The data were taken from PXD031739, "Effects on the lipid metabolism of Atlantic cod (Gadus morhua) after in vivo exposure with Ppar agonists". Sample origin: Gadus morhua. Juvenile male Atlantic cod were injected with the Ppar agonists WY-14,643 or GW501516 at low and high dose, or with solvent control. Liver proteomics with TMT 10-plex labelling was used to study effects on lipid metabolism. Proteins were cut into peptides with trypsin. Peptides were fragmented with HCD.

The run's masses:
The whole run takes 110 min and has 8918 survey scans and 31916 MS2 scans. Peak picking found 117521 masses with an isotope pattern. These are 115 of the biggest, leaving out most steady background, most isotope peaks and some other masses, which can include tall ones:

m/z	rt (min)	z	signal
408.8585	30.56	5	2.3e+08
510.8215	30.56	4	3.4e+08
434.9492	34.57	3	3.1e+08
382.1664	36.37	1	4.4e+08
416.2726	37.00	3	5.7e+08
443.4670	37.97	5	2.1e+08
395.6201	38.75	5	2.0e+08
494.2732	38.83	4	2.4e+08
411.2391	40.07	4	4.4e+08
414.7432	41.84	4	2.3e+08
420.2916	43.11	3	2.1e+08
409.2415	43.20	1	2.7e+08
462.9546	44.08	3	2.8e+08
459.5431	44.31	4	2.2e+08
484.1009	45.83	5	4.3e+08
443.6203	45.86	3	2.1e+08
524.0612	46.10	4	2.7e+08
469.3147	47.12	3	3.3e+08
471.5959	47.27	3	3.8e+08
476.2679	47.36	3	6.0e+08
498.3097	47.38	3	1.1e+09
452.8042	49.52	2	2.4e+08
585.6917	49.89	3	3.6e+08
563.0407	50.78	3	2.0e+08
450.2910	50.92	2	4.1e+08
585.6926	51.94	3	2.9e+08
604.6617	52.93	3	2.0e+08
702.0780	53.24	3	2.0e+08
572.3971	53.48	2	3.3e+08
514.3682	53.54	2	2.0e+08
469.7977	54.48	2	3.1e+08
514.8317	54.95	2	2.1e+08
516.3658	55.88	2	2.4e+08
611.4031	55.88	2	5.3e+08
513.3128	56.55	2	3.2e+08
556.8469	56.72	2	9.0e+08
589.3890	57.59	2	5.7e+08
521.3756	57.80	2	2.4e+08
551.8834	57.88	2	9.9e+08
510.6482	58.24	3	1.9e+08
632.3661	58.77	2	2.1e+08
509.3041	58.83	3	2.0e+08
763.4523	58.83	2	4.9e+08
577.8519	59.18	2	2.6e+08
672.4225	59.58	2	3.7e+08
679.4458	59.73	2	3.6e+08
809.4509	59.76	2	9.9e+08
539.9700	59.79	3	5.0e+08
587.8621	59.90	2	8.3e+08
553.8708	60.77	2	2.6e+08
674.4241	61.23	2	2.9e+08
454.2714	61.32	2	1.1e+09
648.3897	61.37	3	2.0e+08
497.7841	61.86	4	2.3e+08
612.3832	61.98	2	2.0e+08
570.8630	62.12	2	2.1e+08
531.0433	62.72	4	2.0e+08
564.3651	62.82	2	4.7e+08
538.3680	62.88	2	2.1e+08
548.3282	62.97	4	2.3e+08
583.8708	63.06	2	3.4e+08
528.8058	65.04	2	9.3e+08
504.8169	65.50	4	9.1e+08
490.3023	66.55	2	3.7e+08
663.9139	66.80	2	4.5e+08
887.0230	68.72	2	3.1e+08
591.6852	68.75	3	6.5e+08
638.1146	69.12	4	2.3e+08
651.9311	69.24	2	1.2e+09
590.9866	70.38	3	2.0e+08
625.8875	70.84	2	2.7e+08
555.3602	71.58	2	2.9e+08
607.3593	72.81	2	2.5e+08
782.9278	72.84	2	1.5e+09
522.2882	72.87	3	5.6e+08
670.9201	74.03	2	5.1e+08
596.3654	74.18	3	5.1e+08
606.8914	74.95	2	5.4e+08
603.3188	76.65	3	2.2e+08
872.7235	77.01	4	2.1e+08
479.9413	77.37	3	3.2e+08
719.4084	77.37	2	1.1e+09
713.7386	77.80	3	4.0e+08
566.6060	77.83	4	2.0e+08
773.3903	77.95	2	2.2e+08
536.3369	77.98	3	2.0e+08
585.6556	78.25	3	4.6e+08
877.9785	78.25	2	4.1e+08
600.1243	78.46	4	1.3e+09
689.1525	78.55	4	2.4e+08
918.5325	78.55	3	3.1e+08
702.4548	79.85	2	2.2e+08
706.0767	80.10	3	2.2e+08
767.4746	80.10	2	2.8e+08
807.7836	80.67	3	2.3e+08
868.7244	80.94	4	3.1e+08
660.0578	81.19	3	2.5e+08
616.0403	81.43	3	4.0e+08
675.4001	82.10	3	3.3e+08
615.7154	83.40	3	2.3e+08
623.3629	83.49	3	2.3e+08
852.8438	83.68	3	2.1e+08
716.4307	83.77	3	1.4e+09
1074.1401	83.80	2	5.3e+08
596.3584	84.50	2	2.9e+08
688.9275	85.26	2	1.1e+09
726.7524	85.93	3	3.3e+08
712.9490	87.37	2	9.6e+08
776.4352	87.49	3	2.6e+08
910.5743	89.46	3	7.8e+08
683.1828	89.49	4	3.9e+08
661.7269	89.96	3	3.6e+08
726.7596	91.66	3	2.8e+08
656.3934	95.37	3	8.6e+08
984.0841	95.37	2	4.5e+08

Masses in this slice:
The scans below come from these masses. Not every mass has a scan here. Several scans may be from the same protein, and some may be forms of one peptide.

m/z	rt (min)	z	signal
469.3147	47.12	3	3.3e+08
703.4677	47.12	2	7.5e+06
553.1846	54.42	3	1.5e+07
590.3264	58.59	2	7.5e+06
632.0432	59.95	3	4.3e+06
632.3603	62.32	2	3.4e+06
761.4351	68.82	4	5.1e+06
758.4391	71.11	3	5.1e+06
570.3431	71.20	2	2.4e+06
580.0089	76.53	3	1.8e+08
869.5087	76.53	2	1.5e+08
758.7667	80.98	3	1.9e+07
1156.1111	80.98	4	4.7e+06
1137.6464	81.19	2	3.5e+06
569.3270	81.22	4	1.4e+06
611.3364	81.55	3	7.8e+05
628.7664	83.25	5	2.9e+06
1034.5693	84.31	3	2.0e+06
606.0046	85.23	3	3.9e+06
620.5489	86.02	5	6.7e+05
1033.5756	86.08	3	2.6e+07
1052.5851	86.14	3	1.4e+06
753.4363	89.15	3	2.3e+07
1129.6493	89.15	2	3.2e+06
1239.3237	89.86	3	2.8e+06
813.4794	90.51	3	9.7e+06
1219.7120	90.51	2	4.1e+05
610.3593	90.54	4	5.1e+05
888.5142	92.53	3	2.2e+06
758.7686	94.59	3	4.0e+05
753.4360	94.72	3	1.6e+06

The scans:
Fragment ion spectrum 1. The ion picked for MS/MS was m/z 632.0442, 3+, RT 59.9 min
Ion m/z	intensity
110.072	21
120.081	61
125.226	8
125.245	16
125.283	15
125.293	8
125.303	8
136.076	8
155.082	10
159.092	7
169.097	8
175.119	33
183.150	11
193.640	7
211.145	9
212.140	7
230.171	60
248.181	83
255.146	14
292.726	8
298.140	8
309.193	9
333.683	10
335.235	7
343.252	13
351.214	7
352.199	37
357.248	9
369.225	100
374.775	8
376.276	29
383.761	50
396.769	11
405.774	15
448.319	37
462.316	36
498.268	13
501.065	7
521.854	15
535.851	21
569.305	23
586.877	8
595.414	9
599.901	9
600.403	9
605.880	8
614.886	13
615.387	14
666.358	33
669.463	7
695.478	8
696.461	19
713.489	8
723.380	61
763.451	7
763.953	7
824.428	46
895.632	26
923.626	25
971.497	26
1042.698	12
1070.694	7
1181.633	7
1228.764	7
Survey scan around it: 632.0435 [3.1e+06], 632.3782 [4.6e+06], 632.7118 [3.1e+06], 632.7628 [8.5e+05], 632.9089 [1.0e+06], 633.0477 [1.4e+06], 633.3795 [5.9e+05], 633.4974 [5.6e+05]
Peak assignments:
369.23 y3
723.38 y7
120.08 imm F
230.17 intact tag
824.43 y8
352.20 y3-17
462.32 b6^2
666.36 y6
175.12 y1
971.50 y9
895.63 a6
923.63 b6
569.31 y5
535.85 b7^2
696.46 b4-17
405.77 b5^2
255.15 y2-17
615.39 b9^2 isotope
614.89 b9^2
498.27 y4
1042.70 a7
183.15 int(PL-28)
396.77 b5-18^2
333.68 y6^2
155.08 int(GP)
357.25 b4^2
595.41 b3-17
211.15 int(PL)
713.49 b4
169.10 int(PA)
605.88 b9-18^2
298.14 int(PAE)
695.48 b4-18
1181.63 y11
763.95 b12^2 isotope
351.21 y3-18
1070.69 b7
193.64 b1^2
1228.76 b9
763.45 b12^2
Best candidate: (+229.16)-RLITPLFTGPAEPPR [very strong, 99%]

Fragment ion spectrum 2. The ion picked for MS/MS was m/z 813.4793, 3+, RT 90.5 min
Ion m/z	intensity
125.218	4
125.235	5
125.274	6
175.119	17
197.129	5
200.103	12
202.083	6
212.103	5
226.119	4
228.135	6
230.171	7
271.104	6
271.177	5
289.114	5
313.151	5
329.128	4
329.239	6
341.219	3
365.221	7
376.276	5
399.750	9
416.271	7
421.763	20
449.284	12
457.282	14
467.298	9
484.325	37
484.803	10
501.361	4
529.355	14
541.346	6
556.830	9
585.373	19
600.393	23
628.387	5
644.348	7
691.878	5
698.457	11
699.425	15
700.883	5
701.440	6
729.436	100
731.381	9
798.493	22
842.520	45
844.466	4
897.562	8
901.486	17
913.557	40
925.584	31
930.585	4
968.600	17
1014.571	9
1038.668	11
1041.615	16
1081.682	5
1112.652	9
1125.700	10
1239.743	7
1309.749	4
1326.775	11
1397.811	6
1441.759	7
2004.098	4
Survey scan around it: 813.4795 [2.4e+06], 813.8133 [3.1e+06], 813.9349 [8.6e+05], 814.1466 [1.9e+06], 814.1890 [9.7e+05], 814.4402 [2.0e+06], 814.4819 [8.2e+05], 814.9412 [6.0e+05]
Peak assignments:
729.44 b5
842.52 b6
913.56 b7
484.33 y4
925.58 y8
600.39 b4
585.37 y5
175.12 y1
1041.62 b8
529.36 b3
200.10 int(AQ)
1326.78 y12
1038.67 y9
698.46 y6
1125.70 y10
467.30 y4-17
1112.65 b9
230.17 intact tag
1239.74 y11
416.27 b2
202.08 int(SN)
701.44 a5
271.10 int(SNS-18)
329.24 b1
228.14 int(IN)
1397.81 y13
197.13 int(PV)
289.11 int(SNS)
271.18 y2-17
501.36 a3
1309.75 y12-17
341.22 y6-17^2
Best candidate: (+229.16)-VSIAELAQASNSLINLTPVLR [very strong, 99%]

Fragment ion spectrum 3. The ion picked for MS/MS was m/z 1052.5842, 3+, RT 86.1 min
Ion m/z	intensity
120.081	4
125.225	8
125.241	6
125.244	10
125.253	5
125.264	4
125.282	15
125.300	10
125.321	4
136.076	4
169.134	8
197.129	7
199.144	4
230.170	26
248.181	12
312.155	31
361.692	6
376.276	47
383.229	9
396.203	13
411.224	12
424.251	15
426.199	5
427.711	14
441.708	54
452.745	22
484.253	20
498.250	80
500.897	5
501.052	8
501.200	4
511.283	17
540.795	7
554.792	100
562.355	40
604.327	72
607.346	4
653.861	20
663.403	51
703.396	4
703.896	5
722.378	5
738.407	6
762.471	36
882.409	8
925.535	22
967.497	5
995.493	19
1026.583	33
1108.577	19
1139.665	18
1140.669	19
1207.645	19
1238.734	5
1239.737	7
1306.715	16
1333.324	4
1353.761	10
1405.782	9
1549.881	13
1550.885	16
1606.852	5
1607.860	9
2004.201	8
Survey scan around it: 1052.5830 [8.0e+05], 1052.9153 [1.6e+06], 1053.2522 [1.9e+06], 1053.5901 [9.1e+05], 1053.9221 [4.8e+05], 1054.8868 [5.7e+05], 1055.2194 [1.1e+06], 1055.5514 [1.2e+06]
Peak assignments:
554.79 b7^2
498.25 b6^2
604.33 b8^2
441.71 b5^2
663.40 y3
376.28 y1
562.36 y2
762.47 y4
1026.58 y6
312.16 int(PVD)
230.17 intact tag
925.54 y5
653.86 b9^2
1140.67 y7 isotope
995.49 b6
1108.58 b7
1207.65 b8
1139.67 y7
511.28 b2
1306.72 b9
1550.89 y11 isotope
424.25 b1
1549.88 y11
411.22 int(PVDV)
1353.76 y9
1405.78 b10
1607.86 b12 isotope
882.41 b5
169.13 int(PV-28)
197.13 int(PV)
361.69 b4^2
1606.85 b12
426.20 int(NPVD)
722.38 b4
703.90 b10^2 isotope
1238.73 y8
967.50 a6
136.08 imm Y
199.14 int(VV)
703.40 b10^2
Best candidate: (+229.16)-H(+57.02)SPNC(+57.02)IIVVVSNPVDVLTYVTWK(+229.16) [strong, 90%]

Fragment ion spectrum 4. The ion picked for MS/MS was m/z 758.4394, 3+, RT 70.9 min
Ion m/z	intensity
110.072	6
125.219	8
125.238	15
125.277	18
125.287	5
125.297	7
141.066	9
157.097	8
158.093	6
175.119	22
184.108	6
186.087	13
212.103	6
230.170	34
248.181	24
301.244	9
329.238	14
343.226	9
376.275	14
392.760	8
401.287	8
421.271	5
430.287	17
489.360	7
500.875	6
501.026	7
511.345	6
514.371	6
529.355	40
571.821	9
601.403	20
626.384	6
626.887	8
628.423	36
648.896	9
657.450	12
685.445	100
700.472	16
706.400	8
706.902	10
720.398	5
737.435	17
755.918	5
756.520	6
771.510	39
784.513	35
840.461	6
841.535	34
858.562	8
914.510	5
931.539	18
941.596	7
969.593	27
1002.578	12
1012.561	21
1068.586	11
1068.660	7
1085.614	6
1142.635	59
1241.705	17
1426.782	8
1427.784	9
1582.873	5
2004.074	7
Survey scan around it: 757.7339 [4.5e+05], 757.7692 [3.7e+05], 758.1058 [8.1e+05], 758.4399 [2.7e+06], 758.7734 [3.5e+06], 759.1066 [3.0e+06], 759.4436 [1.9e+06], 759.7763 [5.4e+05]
Peak assignments:
685.45 b5
529.36 b3
628.42 b4
784.51 b6
841.54 b7
230.17 intact tag
969.59 b8
175.12 y1
601.40 y5
430.29 b2
329.24 b1
186.09 int(GQ)
657.45 a5
301.24 a1
157.10 int(VG)
401.29 y3
1068.66 b9
941.60 a8
514.37 y4
756.52 a6
511.35 b3-18
158.09 y1-17
Best candidate: (+229.16)-VTVVGVGQVGMAC(+57.02)AISILLR at M+1 [very strong, 99%]

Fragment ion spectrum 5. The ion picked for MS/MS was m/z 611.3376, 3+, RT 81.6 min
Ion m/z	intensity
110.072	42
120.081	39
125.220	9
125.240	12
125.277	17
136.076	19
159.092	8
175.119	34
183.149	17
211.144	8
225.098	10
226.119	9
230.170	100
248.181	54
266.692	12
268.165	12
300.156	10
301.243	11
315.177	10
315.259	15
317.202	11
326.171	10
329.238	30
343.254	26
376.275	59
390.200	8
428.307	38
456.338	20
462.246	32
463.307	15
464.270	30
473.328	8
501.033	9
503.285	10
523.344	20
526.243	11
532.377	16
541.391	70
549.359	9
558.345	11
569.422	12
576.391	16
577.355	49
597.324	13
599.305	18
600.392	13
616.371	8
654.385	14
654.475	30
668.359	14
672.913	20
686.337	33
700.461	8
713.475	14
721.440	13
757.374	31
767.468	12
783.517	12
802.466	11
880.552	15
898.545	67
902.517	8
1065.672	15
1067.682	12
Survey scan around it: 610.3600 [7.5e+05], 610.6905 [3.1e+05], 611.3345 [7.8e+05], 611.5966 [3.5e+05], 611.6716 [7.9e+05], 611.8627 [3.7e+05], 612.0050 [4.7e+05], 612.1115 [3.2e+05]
Peak assignments:
230.17 intact tag
541.39 b3
898.55 b6
110.07 imm H
120.08 imm F
428.31 b2
175.12 y1
686.34 y6-64
462.25 y4-64
757.37 y7-64
329.24 b1
654.48 b4
599.31 y5-64
783.52 b5
526.24 y4
301.24 a1
315.18 y3-64
300.16 int(DLA)
Best candidate: (+229.16)-VVLLEDLASHFGM(+15.99)R [very strong, 99%]

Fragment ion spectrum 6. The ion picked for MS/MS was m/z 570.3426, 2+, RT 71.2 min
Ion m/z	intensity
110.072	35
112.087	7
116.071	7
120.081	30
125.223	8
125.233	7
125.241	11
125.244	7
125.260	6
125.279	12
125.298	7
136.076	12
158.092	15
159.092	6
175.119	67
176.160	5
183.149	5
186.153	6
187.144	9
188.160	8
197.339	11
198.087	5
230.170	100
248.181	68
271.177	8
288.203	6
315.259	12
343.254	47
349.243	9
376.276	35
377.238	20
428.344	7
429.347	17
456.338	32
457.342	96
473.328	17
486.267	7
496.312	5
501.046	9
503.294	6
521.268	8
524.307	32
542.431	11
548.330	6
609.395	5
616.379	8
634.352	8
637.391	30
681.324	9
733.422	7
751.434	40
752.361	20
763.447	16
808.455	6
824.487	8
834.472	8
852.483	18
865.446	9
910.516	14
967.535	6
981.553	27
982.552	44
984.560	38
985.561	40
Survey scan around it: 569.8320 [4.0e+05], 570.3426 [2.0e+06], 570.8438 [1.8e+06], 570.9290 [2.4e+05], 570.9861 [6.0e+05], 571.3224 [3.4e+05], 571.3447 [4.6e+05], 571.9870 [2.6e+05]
Peak assignments:
230.17 intact tag
175.12 y1
751.43 b4
524.31 b2
120.08 imm F
637.39 b3
377.24 b1
852.48 b5
763.45 y6
158.09 y1-17
349.24 a1
616.38 y5
271.18 y2-17
824.49 a5
834.47 b5-18
733.42 b4-18
486.27 y4-17
112.09 imm R-17
288.20 y2
503.29 y4
496.31 a2
609.40 a3
Best candidate: (+229.16)-FFLNTLR [very strong, 99%]

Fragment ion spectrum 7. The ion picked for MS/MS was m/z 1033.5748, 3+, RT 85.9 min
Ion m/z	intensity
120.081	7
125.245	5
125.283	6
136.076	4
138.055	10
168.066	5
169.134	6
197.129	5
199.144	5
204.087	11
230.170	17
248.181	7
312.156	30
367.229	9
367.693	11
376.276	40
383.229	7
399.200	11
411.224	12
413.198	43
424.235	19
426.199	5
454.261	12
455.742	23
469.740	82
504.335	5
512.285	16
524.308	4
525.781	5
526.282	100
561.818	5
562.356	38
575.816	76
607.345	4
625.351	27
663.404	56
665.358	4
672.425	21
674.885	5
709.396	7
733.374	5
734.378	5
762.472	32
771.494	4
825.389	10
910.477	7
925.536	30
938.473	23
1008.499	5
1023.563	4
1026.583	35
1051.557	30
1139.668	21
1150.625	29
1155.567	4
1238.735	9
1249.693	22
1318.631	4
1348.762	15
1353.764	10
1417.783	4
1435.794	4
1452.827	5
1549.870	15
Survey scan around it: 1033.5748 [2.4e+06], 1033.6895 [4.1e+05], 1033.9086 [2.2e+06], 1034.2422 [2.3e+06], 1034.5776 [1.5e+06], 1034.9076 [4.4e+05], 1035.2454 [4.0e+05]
Relative to scan 3, the neutral mass is about 57.03 Da lighter. The peaks in common include scan 3's y2, y3, y4, y5, y6, y7, y8 and y9. Moved by the same mass, divided by the ion's charge: scan 3's b1 to 367.23, b2 to 454.26, b4 to 665.36, b5 to 825.39, b5^2 to 413.20.
Peak assignments:
526.28 b7^2
469.74 b6^2
575.82 b8^2
663.40 y3
413.20 b5^2
376.28 y1
562.36 y2
1026.58 y6
762.47 y4
1051.56 b7
925.54 y5
312.16 int(PVD)
1150.63 b8
625.35 b9^2
938.47 b6
1249.69 b9
1139.67 y7
230.17 intact tag
1348.76 b10
1549.87 precursor^2
411.22 int(PVDV)
454.26 b2
1353.76 y9
825.39 b5
367.23 b1
1238.74 y8
709.40 b11-18^2
910.48 a6
169.13 int(PV-28)
674.89 b10^2
561.82 y7-17^2
199.14 int(VV)
1452.83 y10
426.20 int(NPVD)
197.13 int(PV)
136.08 imm Y
665.36 b4
1435.79 b11
1417.78 b11-18
1023.56 a7
524.31 int(PVDVL)
Best candidate: (+229.16)-HSPNC(+57.02)IIVVVSNPVDVLTYVTWK(+229.16) [very strong, 99%]

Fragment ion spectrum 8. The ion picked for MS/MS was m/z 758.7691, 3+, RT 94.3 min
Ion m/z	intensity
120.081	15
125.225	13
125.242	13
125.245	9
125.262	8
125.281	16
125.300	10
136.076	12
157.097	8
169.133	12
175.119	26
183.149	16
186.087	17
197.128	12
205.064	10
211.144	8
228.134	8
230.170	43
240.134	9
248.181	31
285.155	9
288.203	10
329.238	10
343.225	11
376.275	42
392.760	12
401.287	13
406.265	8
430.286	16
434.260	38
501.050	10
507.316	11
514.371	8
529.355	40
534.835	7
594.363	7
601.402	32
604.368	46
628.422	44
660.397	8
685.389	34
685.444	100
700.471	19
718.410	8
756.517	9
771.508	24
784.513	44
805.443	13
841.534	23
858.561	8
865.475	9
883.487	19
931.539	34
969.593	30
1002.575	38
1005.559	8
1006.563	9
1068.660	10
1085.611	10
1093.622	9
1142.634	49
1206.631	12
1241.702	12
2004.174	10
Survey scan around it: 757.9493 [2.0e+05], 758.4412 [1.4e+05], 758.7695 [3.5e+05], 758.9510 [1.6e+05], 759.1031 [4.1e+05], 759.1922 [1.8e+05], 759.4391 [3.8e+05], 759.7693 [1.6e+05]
Peak assignments:
685.44 b5
1142.63 y11-64
784.51 b6
628.42 b4
230.17 intact tag
529.36 b3
1002.58 y9
931.54 y8
601.40 y5
969.59 b8
175.12 y1
771.51 y7
841.53 b7
700.47 y6
186.09 int(GQ)
430.29 b2
401.29 y3
1241.70 y12-64
1206.63 y11
205.06 int(GM(+15.99))
288.20 y2
1068.66 b9
1085.61 y10-64
329.24 b1
756.52 a6
285.16 int(VGQ)
514.37 y4
228.13 int(QV)
157.10 int(VG)
Best candidate: (+229.16)-VTVVGVGQVGM(+15.99)AC(+57.02)AVSILLR [very strong, 99%]

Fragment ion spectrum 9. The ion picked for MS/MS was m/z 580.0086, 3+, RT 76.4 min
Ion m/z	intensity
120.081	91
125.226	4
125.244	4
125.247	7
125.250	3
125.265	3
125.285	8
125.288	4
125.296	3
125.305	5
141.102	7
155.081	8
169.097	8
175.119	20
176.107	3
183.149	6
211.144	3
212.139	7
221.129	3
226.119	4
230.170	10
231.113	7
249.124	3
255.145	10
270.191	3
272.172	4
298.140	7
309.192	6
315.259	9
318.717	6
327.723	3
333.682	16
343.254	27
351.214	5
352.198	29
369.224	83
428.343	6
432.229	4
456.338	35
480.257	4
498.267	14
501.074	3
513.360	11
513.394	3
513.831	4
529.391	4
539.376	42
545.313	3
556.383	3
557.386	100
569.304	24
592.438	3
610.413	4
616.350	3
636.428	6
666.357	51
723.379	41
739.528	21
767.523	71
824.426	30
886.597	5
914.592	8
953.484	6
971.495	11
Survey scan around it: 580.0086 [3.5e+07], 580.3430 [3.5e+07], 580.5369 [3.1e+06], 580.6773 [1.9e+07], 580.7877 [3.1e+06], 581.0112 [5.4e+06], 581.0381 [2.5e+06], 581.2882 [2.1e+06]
Compared with scan 1, the neutral mass is about 156.11 Da lighter. Recurring here: scan 1's y3, y4, y5, y6, y6^2, y7, y8 and y9. Shifted by that mass: scan 1's b4 to 557.39 (b3 here), b6 to 767.52 (b5 here), b7 to 914.59 (b6 here).
Peak assignments:
557.39 b3
120.08 imm F
369.22 y3
767.52 b5
666.36 y6
539.38 b3-18
723.38 y7
456.34 b2
824.43 y8
352.20 y3-17
343.25 b1
569.30 y5
739.53 a5
175.12 y1
333.68 y6^2
498.27 y4
971.50 y9
230.17 intact tag
255.15 y2-17
315.26 a1
169.10 int(PA)
155.08 int(GP)
914.59 b6
298.14 int(PAE)
231.11 int(FT-18)
141.10 int(PA-28)
953.48 y9-18
636.43 b4-18
428.34 a2
183.15 int(PL-28)
351.21 y3-18
886.60 a6
480.26 y4-18
529.39 a3
272.17 y2
226.12 int(GPA)
221.13 int(FT-28)
211.14 int(PL)
249.12 int(FT)
Best candidate: (+229.16)-LITPLFTGPAEPPR [very strong, 99%]

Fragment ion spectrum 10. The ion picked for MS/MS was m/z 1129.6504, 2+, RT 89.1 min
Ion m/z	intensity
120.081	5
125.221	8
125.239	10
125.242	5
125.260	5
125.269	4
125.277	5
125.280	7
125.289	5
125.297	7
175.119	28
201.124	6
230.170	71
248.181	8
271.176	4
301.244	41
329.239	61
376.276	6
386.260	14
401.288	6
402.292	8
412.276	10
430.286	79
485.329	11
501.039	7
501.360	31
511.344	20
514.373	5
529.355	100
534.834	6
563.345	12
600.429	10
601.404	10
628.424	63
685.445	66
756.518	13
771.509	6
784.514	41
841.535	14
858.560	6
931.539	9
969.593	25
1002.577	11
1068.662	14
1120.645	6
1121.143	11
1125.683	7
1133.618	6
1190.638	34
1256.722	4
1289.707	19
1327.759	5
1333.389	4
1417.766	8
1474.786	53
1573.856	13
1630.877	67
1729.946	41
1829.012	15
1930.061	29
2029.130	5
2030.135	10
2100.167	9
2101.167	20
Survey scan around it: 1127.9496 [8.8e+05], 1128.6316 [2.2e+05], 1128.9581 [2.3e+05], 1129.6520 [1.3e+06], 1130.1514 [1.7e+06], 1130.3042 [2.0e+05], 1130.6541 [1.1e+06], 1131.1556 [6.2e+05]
Relative to scan 8, the neutral mass is about 16.00 Da lighter. Recurring here: that scan's b9, y1, y3, y4, y5, y7, y8 and y9. Moved by the same mass: that scan's y11 to 1190.64.
Peak assignments:
529.36 b3
430.29 b2
230.17 intact tag
1630.88 y16
685.45 b5
628.42 b4
329.24 b1
1474.79 y14
301.24 a1
784.51 b6
1729.95 y17
1190.64 y11
501.36 a3
1930.06 y19
175.12 y1
969.59 b8
511.34 b3-18
1289.71 y12
1829.01 y18
1068.66 b9
841.54 b7
756.52 a6
1573.86 y15
1002.58 y9
1121.14 precursor-17^2
601.40 y5
600.43 a4
412.28 b2-18
931.54 y8
1417.77 y13
402.29 a2
1125.68 b10
771.51 y7
1133.62 y10
401.29 y3
1120.65 precursor-18^2
201.12 int(TV)
1327.76 b12
514.37 y4
1256.72 b11
271.18 y2-17
Best candidate: (+229.16)-VTVVGVGQVGMAC(+57.02)AVSILLR [very strong, 99%]

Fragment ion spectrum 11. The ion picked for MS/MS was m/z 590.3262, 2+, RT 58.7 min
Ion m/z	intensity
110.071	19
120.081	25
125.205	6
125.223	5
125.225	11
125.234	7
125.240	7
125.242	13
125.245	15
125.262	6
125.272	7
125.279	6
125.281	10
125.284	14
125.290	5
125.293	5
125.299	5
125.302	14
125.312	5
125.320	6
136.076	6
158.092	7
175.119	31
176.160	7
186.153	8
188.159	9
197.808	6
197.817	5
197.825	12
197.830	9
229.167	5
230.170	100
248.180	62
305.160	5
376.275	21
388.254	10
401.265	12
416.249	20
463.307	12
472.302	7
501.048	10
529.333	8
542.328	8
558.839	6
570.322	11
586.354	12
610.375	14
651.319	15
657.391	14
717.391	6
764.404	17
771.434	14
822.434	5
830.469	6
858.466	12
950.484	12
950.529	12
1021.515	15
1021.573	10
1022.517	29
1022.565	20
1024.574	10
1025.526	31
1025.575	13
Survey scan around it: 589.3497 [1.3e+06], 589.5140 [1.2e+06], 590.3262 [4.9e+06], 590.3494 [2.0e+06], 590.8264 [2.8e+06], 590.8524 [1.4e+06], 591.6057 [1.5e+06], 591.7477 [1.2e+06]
Peak assignments:
230.17 intact tag
175.12 y1
120.08 imm F
416.25 b1
764.40 y7
651.32 y6
771.43 b5
657.39 b4
858.47 b6
586.35 b3
388.25 a1
529.33 b2
158.09 y1-17
830.47 a6
305.16 y2-17
Best candidate: (+229.16)-WLGANSFR [very strong, 99%]

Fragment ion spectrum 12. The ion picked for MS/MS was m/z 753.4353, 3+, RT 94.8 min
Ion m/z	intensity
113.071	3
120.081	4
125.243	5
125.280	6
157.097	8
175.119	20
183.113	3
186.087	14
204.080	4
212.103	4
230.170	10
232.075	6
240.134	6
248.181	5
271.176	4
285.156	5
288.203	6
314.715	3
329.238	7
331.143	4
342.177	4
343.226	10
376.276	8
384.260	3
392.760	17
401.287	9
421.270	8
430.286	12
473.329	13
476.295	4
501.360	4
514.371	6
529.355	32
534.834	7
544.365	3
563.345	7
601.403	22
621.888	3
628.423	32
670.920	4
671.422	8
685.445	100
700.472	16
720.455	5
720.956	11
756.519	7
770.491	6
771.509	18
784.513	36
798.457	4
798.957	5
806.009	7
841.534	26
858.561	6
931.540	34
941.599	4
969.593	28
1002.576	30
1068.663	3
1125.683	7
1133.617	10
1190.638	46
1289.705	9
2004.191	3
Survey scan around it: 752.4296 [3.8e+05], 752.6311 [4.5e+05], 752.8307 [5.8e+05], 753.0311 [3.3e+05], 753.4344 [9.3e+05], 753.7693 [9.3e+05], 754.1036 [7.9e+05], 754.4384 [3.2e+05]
Same neutral mass as scan 10, at another charge, but 6 min later. The peaks in common include scan 10's y4, y5, y7, y8, y9, y10, y11 and y12.
Peak assignments:
685.45 b5
1190.64 y11
784.51 b6
931.54 y8
628.42 b4
529.36 b3
1002.58 y9
969.59 b8
841.53 b7
601.40 y5
175.12 y1
771.51 y7
700.47 y6
186.09 int(GQ)
430.29 b2
230.17 intact tag
1133.62 y10
1289.71 y12
401.29 y3
157.10 int(VG)
1125.68 b10
329.24 b1
756.52 a6
232.08 int(AC(+57.02))
288.20 y2
514.37 y4
285.16 int(VGQ)
501.36 a3
342.18 int(GVGQ)
271.18 y2-17
331.14 int(C(+57.02)AV)
204.08 int(AC(+57.02)-28)
941.60 a8
384.26 y3-17
1068.66 b9
Best candidate: (+229.16)-VTVVGVGQVGMAC(+57.02)AVSILLR [very strong, 99%]

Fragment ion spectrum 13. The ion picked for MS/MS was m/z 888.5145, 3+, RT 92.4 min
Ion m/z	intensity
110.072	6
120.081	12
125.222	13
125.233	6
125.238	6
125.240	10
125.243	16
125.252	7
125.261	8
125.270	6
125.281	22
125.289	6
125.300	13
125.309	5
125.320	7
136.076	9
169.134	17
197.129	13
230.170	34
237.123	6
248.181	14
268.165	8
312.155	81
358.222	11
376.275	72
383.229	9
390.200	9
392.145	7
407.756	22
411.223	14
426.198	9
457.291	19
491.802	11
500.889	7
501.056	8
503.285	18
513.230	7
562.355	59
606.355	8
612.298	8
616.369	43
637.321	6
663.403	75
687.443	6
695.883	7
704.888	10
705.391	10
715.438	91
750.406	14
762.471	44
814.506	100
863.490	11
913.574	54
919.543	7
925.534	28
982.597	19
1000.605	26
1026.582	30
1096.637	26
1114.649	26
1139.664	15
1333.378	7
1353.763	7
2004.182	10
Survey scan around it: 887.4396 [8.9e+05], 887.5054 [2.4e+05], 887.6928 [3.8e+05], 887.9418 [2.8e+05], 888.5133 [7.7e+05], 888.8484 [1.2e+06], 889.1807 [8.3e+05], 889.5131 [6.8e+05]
Relative to scan 7, the neutral mass is about 435.18 Da lighter. Shared peaks include scan 7's y1, y2, y3, y4, y5, y6, y7 and y9. Moved by the same mass: that scan's b5 to 390.20 (b1 here), b6 to 503.29 (b2 here), b7 to 616.37 (b3 here), b8 to 715.44 (b4 here), b9 to 814.51 (b5 here).
Peak assignments:
814.51 b5
715.44 b4
312.16 int(PVD)
663.40 y3
376.28 y1
562.36 y2
913.57 b6
762.47 y4
616.37 b3
230.17 intact tag
1026.58 y6
925.53 y5
1096.64 b8-18
1114.65 b8
1000.61 b7
982.60 b7-18
503.29 b2
169.13 int(PV-28)
1139.66 y7
411.22 int(PVDV)
197.13 int(PV)
426.20 int(NPVD)
390.20 b1
136.08 imm Y
1353.76 y9
687.44 a4
Best candidate: (+229.16)-C(+57.02)IIVVVSNPVDVLTYVTWK(+229.16) [very strong, 99%]

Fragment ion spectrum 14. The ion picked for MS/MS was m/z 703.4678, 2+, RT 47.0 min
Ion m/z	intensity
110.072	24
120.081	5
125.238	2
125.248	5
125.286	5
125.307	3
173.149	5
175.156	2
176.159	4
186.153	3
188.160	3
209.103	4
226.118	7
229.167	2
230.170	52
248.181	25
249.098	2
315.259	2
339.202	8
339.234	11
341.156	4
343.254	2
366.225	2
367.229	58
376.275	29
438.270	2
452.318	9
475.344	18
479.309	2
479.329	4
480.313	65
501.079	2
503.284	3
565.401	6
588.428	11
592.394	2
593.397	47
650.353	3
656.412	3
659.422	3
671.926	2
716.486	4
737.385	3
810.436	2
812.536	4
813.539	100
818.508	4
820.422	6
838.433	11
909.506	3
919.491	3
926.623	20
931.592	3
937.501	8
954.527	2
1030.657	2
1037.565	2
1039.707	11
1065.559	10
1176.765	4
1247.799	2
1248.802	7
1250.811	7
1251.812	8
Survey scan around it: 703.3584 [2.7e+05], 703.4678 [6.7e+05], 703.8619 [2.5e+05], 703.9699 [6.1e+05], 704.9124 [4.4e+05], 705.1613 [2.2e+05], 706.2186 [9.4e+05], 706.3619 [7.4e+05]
Peak assignments:
813.54 y5
480.31 b2
367.23 b1
230.17 intact tag
593.40 b3
376.28 y1
110.07 imm H
926.62 y6
475.34 y2
339.23 a1
588.43 y3
1039.71 y7
452.32 a2
339.20 int(IPQ)
226.12 int(PQ)
565.40 a3
818.51 b5
716.49 y4
931.59 b6
438.27 int(PQIV)
1030.66 b7
Best candidate: (+229.16)-HIIPQIVK(+229.16) [very strong, 99%]

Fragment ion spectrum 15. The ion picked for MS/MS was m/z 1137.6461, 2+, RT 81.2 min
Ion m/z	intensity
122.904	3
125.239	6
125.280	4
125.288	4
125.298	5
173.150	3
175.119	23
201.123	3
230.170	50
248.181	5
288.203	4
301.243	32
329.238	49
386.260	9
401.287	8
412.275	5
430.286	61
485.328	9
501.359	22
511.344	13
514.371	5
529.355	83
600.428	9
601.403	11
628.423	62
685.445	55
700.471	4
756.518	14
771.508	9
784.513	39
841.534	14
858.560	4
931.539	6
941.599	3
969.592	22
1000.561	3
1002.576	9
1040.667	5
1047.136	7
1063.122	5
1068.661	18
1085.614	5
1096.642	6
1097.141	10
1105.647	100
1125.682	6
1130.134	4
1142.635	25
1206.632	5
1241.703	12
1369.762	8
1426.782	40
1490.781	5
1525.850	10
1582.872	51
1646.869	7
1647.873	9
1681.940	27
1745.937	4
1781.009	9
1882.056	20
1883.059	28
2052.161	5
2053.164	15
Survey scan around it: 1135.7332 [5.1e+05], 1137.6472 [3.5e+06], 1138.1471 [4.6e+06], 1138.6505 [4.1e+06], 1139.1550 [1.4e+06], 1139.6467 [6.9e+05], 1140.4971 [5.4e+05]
Same neutral mass as scan 8, at another charge, but 13 min earlier. Recurring here: scan 8's y3, y4, y5, y6, y7, y8, y9 and y11.
Peak assignments:
1105.65 precursor-64^2
529.36 b3
628.42 b4
430.29 b2
685.45 b5
1582.87 y16-64
230.17 intact tag
329.24 b1
1426.78 y14-64
784.51 b6
301.24 a1
1883.06 y19-64 isotope
1681.94 y17-64
1142.64 y11-64
175.12 y1
501.36 a3
969.59 b8
1882.06 y19-64
1068.66 b9
841.53 b7
756.52 a6
511.34 b3-18
1241.70 y12-64
601.40 y5
1525.85 y15-64
1002.58 y9
1781.01 y18-64
771.51 y7
600.43 a4
1647.87 y16 isotope
401.29 y3
1369.76 y13-64
1646.87 y16
931.54 y8
1125.68 b10
1490.78 y14
1040.67 a9
514.37 y4
1085.61 y10-64
1206.63 y11
412.28 b2-18
1745.94 y17
700.47 y6
288.20 y2
201.12 int(TV)
941.60 a8
Best candidate: (+229.16)-VTVVGVGQVGM(+15.99)AC(+57.02)AVSILLR [very strong, 99%]

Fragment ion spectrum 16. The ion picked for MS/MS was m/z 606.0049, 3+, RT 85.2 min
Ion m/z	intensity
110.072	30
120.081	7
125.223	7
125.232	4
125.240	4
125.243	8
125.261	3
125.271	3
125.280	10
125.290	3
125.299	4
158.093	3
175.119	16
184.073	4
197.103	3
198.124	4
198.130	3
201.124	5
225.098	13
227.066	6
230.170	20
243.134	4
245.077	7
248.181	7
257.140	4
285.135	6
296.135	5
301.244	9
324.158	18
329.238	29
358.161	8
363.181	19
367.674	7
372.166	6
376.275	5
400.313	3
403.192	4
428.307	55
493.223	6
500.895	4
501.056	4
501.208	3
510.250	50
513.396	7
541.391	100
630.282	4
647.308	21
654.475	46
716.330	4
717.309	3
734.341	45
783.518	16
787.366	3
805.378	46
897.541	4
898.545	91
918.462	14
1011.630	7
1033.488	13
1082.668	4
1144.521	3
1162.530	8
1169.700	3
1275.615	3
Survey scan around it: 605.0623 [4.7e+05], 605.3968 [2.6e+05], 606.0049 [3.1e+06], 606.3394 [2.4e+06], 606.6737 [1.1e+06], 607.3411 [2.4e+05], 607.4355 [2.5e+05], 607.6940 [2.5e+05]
Against scan 5, the neutral mass is about 16.00 Da lighter. Recurring here: that scan's b1, b2, b3, b4, b5, b6 and y1. Moved by the same mass: scan 5's y4 to 510.25.
Peak assignments:
541.39 b3
898.55 b6
428.31 b2
510.25 y4
654.48 b4
805.38 y7
734.34 y6
110.07 imm H
329.24 b1
647.31 y5
230.17 intact tag
363.18 y3
324.16 y5^2
783.52 b5
175.12 y1
918.46 y8
1033.49 y9
225.10 int(SH)
301.24 a1
1162.53 y10
358.16 int(LED)
120.08 imm F
367.67 y6^2
1011.63 b7
245.08 int(ED)
513.40 a3
285.14 int(HF)
493.22 y4-17
372.17 int(SHF)
227.07 int(ED-18)
296.14 int(ASH)
257.14 int(HF-28)
716.33 y6-18
243.13 int(LE)
1082.67 b8
403.19 y7^2
630.28 y5-17
400.31 a2
197.10 int(SH-28)
787.37 y7-18
158.09 y1-17
717.31 y6-17
1275.62 y11
1169.70 b9
1144.52 y10-18
Best candidate: (+229.16)-VVLLEDLASHFGMR [very strong, 99%]

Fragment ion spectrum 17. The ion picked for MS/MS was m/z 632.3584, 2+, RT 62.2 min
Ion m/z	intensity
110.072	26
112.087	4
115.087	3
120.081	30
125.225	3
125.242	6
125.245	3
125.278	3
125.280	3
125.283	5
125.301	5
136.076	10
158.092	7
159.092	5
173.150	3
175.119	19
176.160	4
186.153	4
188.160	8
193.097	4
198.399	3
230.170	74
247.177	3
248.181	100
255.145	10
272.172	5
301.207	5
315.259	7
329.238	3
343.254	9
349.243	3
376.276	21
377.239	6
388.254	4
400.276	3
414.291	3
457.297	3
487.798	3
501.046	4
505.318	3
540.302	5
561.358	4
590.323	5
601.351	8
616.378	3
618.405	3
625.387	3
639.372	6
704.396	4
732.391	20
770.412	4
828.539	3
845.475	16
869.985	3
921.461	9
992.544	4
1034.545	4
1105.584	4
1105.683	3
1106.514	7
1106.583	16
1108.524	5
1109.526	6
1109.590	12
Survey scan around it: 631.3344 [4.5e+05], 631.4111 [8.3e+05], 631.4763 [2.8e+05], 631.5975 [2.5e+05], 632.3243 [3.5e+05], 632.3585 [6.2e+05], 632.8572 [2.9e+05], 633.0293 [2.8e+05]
Peak assignments:
230.17 intact tag
120.08 imm F
732.39 b5
175.12 y1
845.48 b6
255.15 y2-17
921.46 y8
343.25 b1
601.35 b4
315.26 a1
158.09 y1-17
272.17 y2
992.54 b7
112.09 imm R-17
704.40 a5
457.30 b2
Best candidate: (+229.16)-INSGMLFPR [very strong, 99%]

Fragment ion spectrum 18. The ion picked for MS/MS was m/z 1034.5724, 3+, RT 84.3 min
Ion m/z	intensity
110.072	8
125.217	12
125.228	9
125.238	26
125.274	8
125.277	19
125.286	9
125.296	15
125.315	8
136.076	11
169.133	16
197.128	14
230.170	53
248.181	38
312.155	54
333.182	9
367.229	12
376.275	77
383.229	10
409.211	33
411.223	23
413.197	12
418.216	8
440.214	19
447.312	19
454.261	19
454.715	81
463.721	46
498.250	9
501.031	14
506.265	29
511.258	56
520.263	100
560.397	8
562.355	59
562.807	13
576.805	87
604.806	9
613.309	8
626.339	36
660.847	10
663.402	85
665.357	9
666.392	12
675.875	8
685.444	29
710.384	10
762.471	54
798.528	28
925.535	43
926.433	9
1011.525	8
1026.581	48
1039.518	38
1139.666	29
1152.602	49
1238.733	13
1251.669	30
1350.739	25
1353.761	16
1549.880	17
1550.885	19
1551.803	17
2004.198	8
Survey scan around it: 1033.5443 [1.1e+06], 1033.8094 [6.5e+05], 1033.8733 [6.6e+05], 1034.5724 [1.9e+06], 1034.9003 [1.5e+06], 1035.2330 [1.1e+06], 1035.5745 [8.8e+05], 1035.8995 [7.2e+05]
Peak assignments:
520.26 b7^2
576.81 b8^2
663.40 y3
454.72 b6-18^2
376.28 y1
562.36 y2
511.26 b7-18^2
312.16 int(PVD)
762.47 y4
230.17 intact tag
1152.60 b8
1026.58 y6
463.72 b6^2
925.54 y5
1039.52 b7
626.34 b9^2
1251.67 b9
1139.67 y7
1350.74 b10
411.22 int(PVDV)
454.26 b2
1550.89 y11 isotope
1549.88 y11
1551.80 b12
1353.76 y9
169.13 int(PV-28)
197.13 int(PV)
1238.73 y8
413.20 b5^2
367.23 b1
136.08 imm Y
710.38 b11-18^2
926.43 b6
665.36 b4
333.18 b4^2
675.88 b10^2
1011.53 a7
110.07 imm H
Best candidate: (+229.16)-HSPNC(+57.02)TLIVVSNPVDVLTYVTWK(+229.16) at M+1 [very strong, 99%]

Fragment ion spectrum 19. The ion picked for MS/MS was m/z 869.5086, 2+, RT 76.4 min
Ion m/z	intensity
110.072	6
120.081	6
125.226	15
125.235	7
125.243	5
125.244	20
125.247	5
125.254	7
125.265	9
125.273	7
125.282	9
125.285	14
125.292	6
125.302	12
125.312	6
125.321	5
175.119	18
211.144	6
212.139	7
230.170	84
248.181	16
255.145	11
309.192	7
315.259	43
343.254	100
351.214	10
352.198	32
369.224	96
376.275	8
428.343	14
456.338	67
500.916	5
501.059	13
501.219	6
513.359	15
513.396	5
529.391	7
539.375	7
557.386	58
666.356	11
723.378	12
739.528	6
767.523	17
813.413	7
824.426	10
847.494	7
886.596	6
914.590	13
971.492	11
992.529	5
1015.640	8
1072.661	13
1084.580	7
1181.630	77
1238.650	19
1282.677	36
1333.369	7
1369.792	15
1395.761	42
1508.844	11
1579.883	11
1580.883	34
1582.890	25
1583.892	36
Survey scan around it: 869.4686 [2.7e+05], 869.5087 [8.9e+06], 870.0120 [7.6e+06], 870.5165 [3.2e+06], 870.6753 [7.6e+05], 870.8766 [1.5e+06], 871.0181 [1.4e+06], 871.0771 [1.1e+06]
Same neutral mass as scan 9, at another charge and at about the same time. The peaks in common include scan 9's b5, b6, y1, y3, y6, y7, y8 and y9.
Peak assignments:
343.25 b1
369.22 y3
230.17 intact tag
1181.63 y11
456.34 b2
557.39 b3
315.26 a1
1395.76 y13
1282.68 y12
352.20 y3-17
175.12 y1
767.52 b5
1369.79 b11
428.34 a2
1072.66 b8
914.59 b6
723.38 y7
666.36 y6
255.15 y2-17
971.49 y9
824.43 y8
351.21 y3-18
1015.64 b7
539.38 b3-18
529.39 a3
1084.58 y10
211.14 int(PL)
739.53 a5
120.08 imm F
886.60 a6
Best candidate: (+229.16)-LITPLFTGPAEPPR [very strong, 99%]

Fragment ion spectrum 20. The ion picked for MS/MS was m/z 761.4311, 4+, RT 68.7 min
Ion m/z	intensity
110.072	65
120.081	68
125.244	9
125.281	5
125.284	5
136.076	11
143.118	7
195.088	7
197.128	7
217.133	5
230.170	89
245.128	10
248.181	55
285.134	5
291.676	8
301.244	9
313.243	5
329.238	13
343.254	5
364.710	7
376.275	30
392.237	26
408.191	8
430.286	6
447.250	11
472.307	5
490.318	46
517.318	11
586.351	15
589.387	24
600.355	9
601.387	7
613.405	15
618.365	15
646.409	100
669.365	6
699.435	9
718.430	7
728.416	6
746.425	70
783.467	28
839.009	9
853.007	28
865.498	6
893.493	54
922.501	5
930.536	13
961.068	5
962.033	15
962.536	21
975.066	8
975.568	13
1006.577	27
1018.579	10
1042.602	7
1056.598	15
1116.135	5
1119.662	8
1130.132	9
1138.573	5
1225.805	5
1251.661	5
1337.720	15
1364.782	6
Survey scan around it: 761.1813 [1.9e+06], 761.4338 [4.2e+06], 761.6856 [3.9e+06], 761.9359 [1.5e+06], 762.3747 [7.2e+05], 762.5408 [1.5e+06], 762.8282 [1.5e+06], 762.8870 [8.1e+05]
Peak assignments:
646.41 y4
230.17 intact tag
746.43 b5
120.08 imm F
110.07 imm H
893.49 b6
490.32 y2
376.28 y1
783.47 y5
853.01 b11^2
1006.58 b7
392.24 y5^2
589.39 y3
962.54 y12^2 isotope
618.37 b4
1056.60 b14^2
1337.72 y9
586.35 int(NNK(+229.16))
962.03 y12^2
329.24 b1
975.57 b13^2 isotope
930.54 y6
136.08 imm Y
517.32 b3
245.13 int(PF)
1018.58 y13^2
600.36 b4-18
1130.13 b15^2
699.44 int(INNK(+229.16))
301.24 a1
975.07 b13^2
408.19 int(PFY)
1119.66 b8
195.09 int(HG)
718.43 a5
865.50 a6
430.29 b2
669.37 y9^2
728.42 b5-18
217.13 int(PF-28)
472.31 y2-18
285.13 int(FH)
Best candidate: (+229.16)-VTSTQFLINNK(+229.16)PFYFHGVNK(+229.16) at M+1 [strong, 90%]

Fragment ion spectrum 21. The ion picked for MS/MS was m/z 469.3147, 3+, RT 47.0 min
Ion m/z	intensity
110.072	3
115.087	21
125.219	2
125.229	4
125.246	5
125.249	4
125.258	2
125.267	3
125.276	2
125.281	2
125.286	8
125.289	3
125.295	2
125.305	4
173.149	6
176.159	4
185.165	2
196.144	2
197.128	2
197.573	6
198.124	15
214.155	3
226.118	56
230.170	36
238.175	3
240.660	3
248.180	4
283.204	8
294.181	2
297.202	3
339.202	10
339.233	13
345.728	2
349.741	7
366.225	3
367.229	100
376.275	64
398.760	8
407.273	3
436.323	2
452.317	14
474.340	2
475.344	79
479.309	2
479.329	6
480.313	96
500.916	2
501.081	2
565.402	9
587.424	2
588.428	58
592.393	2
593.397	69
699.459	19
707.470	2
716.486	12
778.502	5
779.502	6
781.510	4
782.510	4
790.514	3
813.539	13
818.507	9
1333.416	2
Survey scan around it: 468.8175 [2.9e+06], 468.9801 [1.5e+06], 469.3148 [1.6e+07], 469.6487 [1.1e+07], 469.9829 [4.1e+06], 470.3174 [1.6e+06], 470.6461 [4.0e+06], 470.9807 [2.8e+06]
The same neutral mass as scan 14, in a different charge state and at about the same time. The peaks in common include that scan's b2, b3, b5, y1, y2, y3, y4 and y5.
Peak assignments:
367.23 b1
480.31 b2
475.34 y2
593.40 b3
376.28 y1
588.43 y3
226.12 int(PQ)
230.17 intact tag
699.46 y4-17
198.12 int(PQ-28)
452.32 a2
813.54 y5
339.23 a1
716.49 y4
339.20 int(IPQ)
565.40 a3
818.51 b5
398.76 y5-17^2
407.27 y5^2
110.07 imm H
297.20 b3^2
790.51 a5
240.66 b2^2
238.18 y2^2
345.73 b4^2
Best candidate: (+229.16)-HIIPQIVK(+229.16) [very strong, 99%]

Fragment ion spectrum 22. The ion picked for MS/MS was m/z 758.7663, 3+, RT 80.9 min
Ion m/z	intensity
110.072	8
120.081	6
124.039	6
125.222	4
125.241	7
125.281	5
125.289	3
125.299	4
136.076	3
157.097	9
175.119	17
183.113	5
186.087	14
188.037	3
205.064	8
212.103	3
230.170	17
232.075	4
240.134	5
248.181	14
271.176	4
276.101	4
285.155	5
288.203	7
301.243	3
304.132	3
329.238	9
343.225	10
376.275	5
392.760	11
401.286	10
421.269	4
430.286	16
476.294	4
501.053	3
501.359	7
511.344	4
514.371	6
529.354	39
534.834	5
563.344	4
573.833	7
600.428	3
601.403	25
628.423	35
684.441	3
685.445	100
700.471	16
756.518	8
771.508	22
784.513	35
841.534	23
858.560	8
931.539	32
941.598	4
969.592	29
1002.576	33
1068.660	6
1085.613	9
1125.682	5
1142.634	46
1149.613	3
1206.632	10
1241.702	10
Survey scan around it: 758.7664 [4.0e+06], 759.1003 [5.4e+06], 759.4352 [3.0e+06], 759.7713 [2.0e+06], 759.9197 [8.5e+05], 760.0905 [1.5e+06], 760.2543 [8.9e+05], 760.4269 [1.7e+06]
Same neutral mass as scan 15, at another charge and at about the same time. Recurring here: that scan's y3, y4, y5, y6, y7, y8, y9 and y11.
Peak assignments:
685.45 b5
1142.63 y11-64
529.35 b3
628.42 b4
784.51 b6
1002.58 y9
931.54 y8
969.59 b8
601.40 y5
841.53 b7
771.51 y7
175.12 y1
230.17 intact tag
430.29 b2
700.47 y6
186.09 int(GQ)
401.29 y3
1241.70 y12-64
1206.63 y11
329.24 b1
157.10 int(VG)
1085.61 y10-64
756.52 a6
205.06 int(GM(+15.99))
288.20 y2
501.36 a3
514.37 y4
1068.66 b9
1125.68 b10
285.16 int(VGQ)
511.34 b3-18
232.08 int(AC(+57.02))
271.18 y2-17
941.60 a8
276.10 int(GM(+15.99)A)
304.13 int(VGM(+15.99))
301.24 a1
600.43 a4
1149.61 y10
Best candidate: (+229.16)-VTVVGVGQVGM(+15.99)AC(+57.02)AVSILLR [very strong, 99%]

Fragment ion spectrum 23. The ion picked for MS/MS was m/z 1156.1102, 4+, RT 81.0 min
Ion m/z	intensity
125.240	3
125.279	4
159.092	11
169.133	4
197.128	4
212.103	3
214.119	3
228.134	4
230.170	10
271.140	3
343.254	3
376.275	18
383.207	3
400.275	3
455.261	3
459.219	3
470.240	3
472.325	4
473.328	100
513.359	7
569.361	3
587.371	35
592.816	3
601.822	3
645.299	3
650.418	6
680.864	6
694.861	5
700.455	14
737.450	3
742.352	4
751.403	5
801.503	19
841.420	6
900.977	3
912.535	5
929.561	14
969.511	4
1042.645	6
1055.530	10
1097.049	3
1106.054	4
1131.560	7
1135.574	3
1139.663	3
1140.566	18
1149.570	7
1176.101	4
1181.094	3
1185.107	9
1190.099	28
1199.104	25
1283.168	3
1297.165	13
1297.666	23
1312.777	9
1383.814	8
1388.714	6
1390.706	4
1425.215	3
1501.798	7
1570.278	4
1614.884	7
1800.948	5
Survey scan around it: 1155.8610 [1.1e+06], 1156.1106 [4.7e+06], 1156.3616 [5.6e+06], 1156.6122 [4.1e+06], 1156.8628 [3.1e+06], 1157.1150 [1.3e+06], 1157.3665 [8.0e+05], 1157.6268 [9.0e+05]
Peak assignments:
473.33 y2
587.37 y3
1190.10 b21-18^2
1199.10 b21^2
1297.67 b23^2 isotope
801.50 y5
1140.57 b20-18^2
376.28 y1
700.46 y4
929.56 y6
1297.17 b23^2
159.09 imm W
1055.53 b18^2
230.17 intact tag
1312.78 y10
1383.81 y11
513.36 b3
1614.88 b13
1501.80 b12
1149.57 b20^2
1042.65 y7
650.42 b4
1388.71 b11
694.86 b11^2
1800.95 b15
751.40 b12^2
912.54 y6-17
969.51 b16^2
228.13 int(NL)
169.13 int(VP-28)
1106.05 b19^2
197.13 int(VP)
383.21 int(PVW)
1097.05 b19-18^2
271.14 int(GVN)
601.82 b10^2
569.36 y3-18
212.10 int(NP)
470.24 int(PVWS)
343.25 b1
737.45 b5
1139.66 y8-17
900.98 b15^2
214.12 int(NV)
592.82 b10-18^2
400.28 b2
455.26 int(VNLQ)
Best candidate: (+229.16)-LGIHSSSFSGWILGEHGDTSVPVWSGTNVAGVNLQTLNPK(+229.16) at M+1 [weak, 60%]; (+229.16)-LGIHSSSFSGWILGEHGDTSVPVWSGTN(+0.98)VAGVNLQTLNPK(+229.16) [weak, 40%]

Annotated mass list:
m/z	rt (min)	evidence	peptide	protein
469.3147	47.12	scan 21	(+229.16)-HIIPQIVK(+229.16)	ldhbb
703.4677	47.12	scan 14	(+229.16)-HIIPQIVK(+229.16)	ldhbb
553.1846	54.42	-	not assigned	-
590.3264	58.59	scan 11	(+229.16)-WLGANSFR	gusb
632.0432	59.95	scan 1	(+229.16)-RLITPLFTGPAEPPR	ldhbb
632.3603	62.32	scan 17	(+229.16)-INSGMLFPR	gusb
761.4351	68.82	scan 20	(+229.16)-VTSTQFLINNK(+229.16)PFYFHGVNK(+229.16) at M+1	gusb
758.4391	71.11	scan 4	(+229.16)-VTVVGVGQVGMAC(+57.02)AISILLR at M+1	a variant or close relative of ldhbb
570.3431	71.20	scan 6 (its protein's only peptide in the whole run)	(+229.16)-FFLNTLR	Protein phosphatase, Mg2+/Mn2+ dependent, 1F (A0A8C5C7P1) (rests on one peptide)
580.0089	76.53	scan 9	(+229.16)-LITPLFTGPAEPPR	ldhbb
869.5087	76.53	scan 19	(+229.16)-LITPLFTGPAEPPR	ldhbb
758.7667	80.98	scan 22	(+229.16)-VTVVGVGQVGM(+15.99)AC(+57.02)AVSILLR	ldhbb
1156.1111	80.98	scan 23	(+229.16)-LGIHSSSFSGWILGEHGDTSVPVWSGTNVAGVNLQTLNPK(+229.16) at M+1 (uncertain)	ldhbb
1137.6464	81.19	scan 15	(+229.16)-VTVVGVGQVGM(+15.99)AC(+57.02)AVSILLR	ldhbb
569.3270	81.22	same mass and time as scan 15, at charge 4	(+229.16)-VTVVGVGQVGM(+15.99)AC(+57.02)AVSILLR	ldhbb
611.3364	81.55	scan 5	(+229.16)-VVLLEDLASHFGM(+15.99)R	DDRGK domain-containing protein 1 (A0A8C5A728)
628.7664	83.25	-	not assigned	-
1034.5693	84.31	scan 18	(+229.16)-HSPNC(+57.02)TLIVVSNPVDVLTYVTWK(+229.16) at M+1	a variant or close relative of ldhbb
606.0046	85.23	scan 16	(+229.16)-VVLLEDLASHFGMR	DDRGK domain-containing protein 1 (A0A8C5A728)
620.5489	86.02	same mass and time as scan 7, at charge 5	(+229.16)-HSPNC(+57.02)IIVVVSNPVDVLTYVTWK(+229.16)	ldhbb
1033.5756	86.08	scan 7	(+229.16)-HSPNC(+57.02)IIVVVSNPVDVLTYVTWK(+229.16)	ldhbb
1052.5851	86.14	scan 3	(+229.16)-H(+57.02)SPNC(+57.02)IIVVVSNPVDVLTYVTWK(+229.16)	ldhbb
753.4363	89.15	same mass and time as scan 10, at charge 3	(+229.16)-VTVVGVGQVGMAC(+57.02)AVSILLR	ldhbb
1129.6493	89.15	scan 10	(+229.16)-VTVVGVGQVGMAC(+57.02)AVSILLR	ldhbb
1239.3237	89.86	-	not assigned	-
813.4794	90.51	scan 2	(+229.16)-VSIAELAQASNSLINLTPVLR	DDRGK domain-containing protein 1 (A0A8C5A728)
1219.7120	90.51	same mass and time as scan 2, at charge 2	(+229.16)-VSIAELAQASNSLINLTPVLR	DDRGK domain-containing protein 1 (A0A8C5A728)
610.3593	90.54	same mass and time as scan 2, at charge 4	(+229.16)-VSIAELAQASNSLINLTPVLR	DDRGK domain-containing protein 1 (A0A8C5A728)
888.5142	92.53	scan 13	(+229.16)-C(+57.02)IIVVVSNPVDVLTYVTWK(+229.16)	ldhbb
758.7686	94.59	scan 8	(+229.16)-VTVVGVGQVGM(+15.99)AC(+57.02)AVSILLR	ldhbb
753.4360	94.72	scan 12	(+229.16)-VTVVGVGQVGMAC(+57.02)AVSILLR	ldhbb

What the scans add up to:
- Scans 1, 3, 4, 7, 8, 9, 10, 12, 13, 14, 15, 18, 19, 21, 22 and 23: 9 peptides of L-lactate dehydrogenase (ldhbb, A0A8C5BD73) or of its close relatives.
- Scans 2, 5 and 16: 2 peptides of DDRGK domain-containing protein 1 (A0A8C5A728). These scans cover residues 135-148 and 196-216 of its 219 residues.
- Scans 11, 17 and 20: 3 peptides of Glucuronidase, beta (gusb, A0A8C5C5N4). These scans cover residues 25-33, 335-354 and 379-386 of its 654 residues.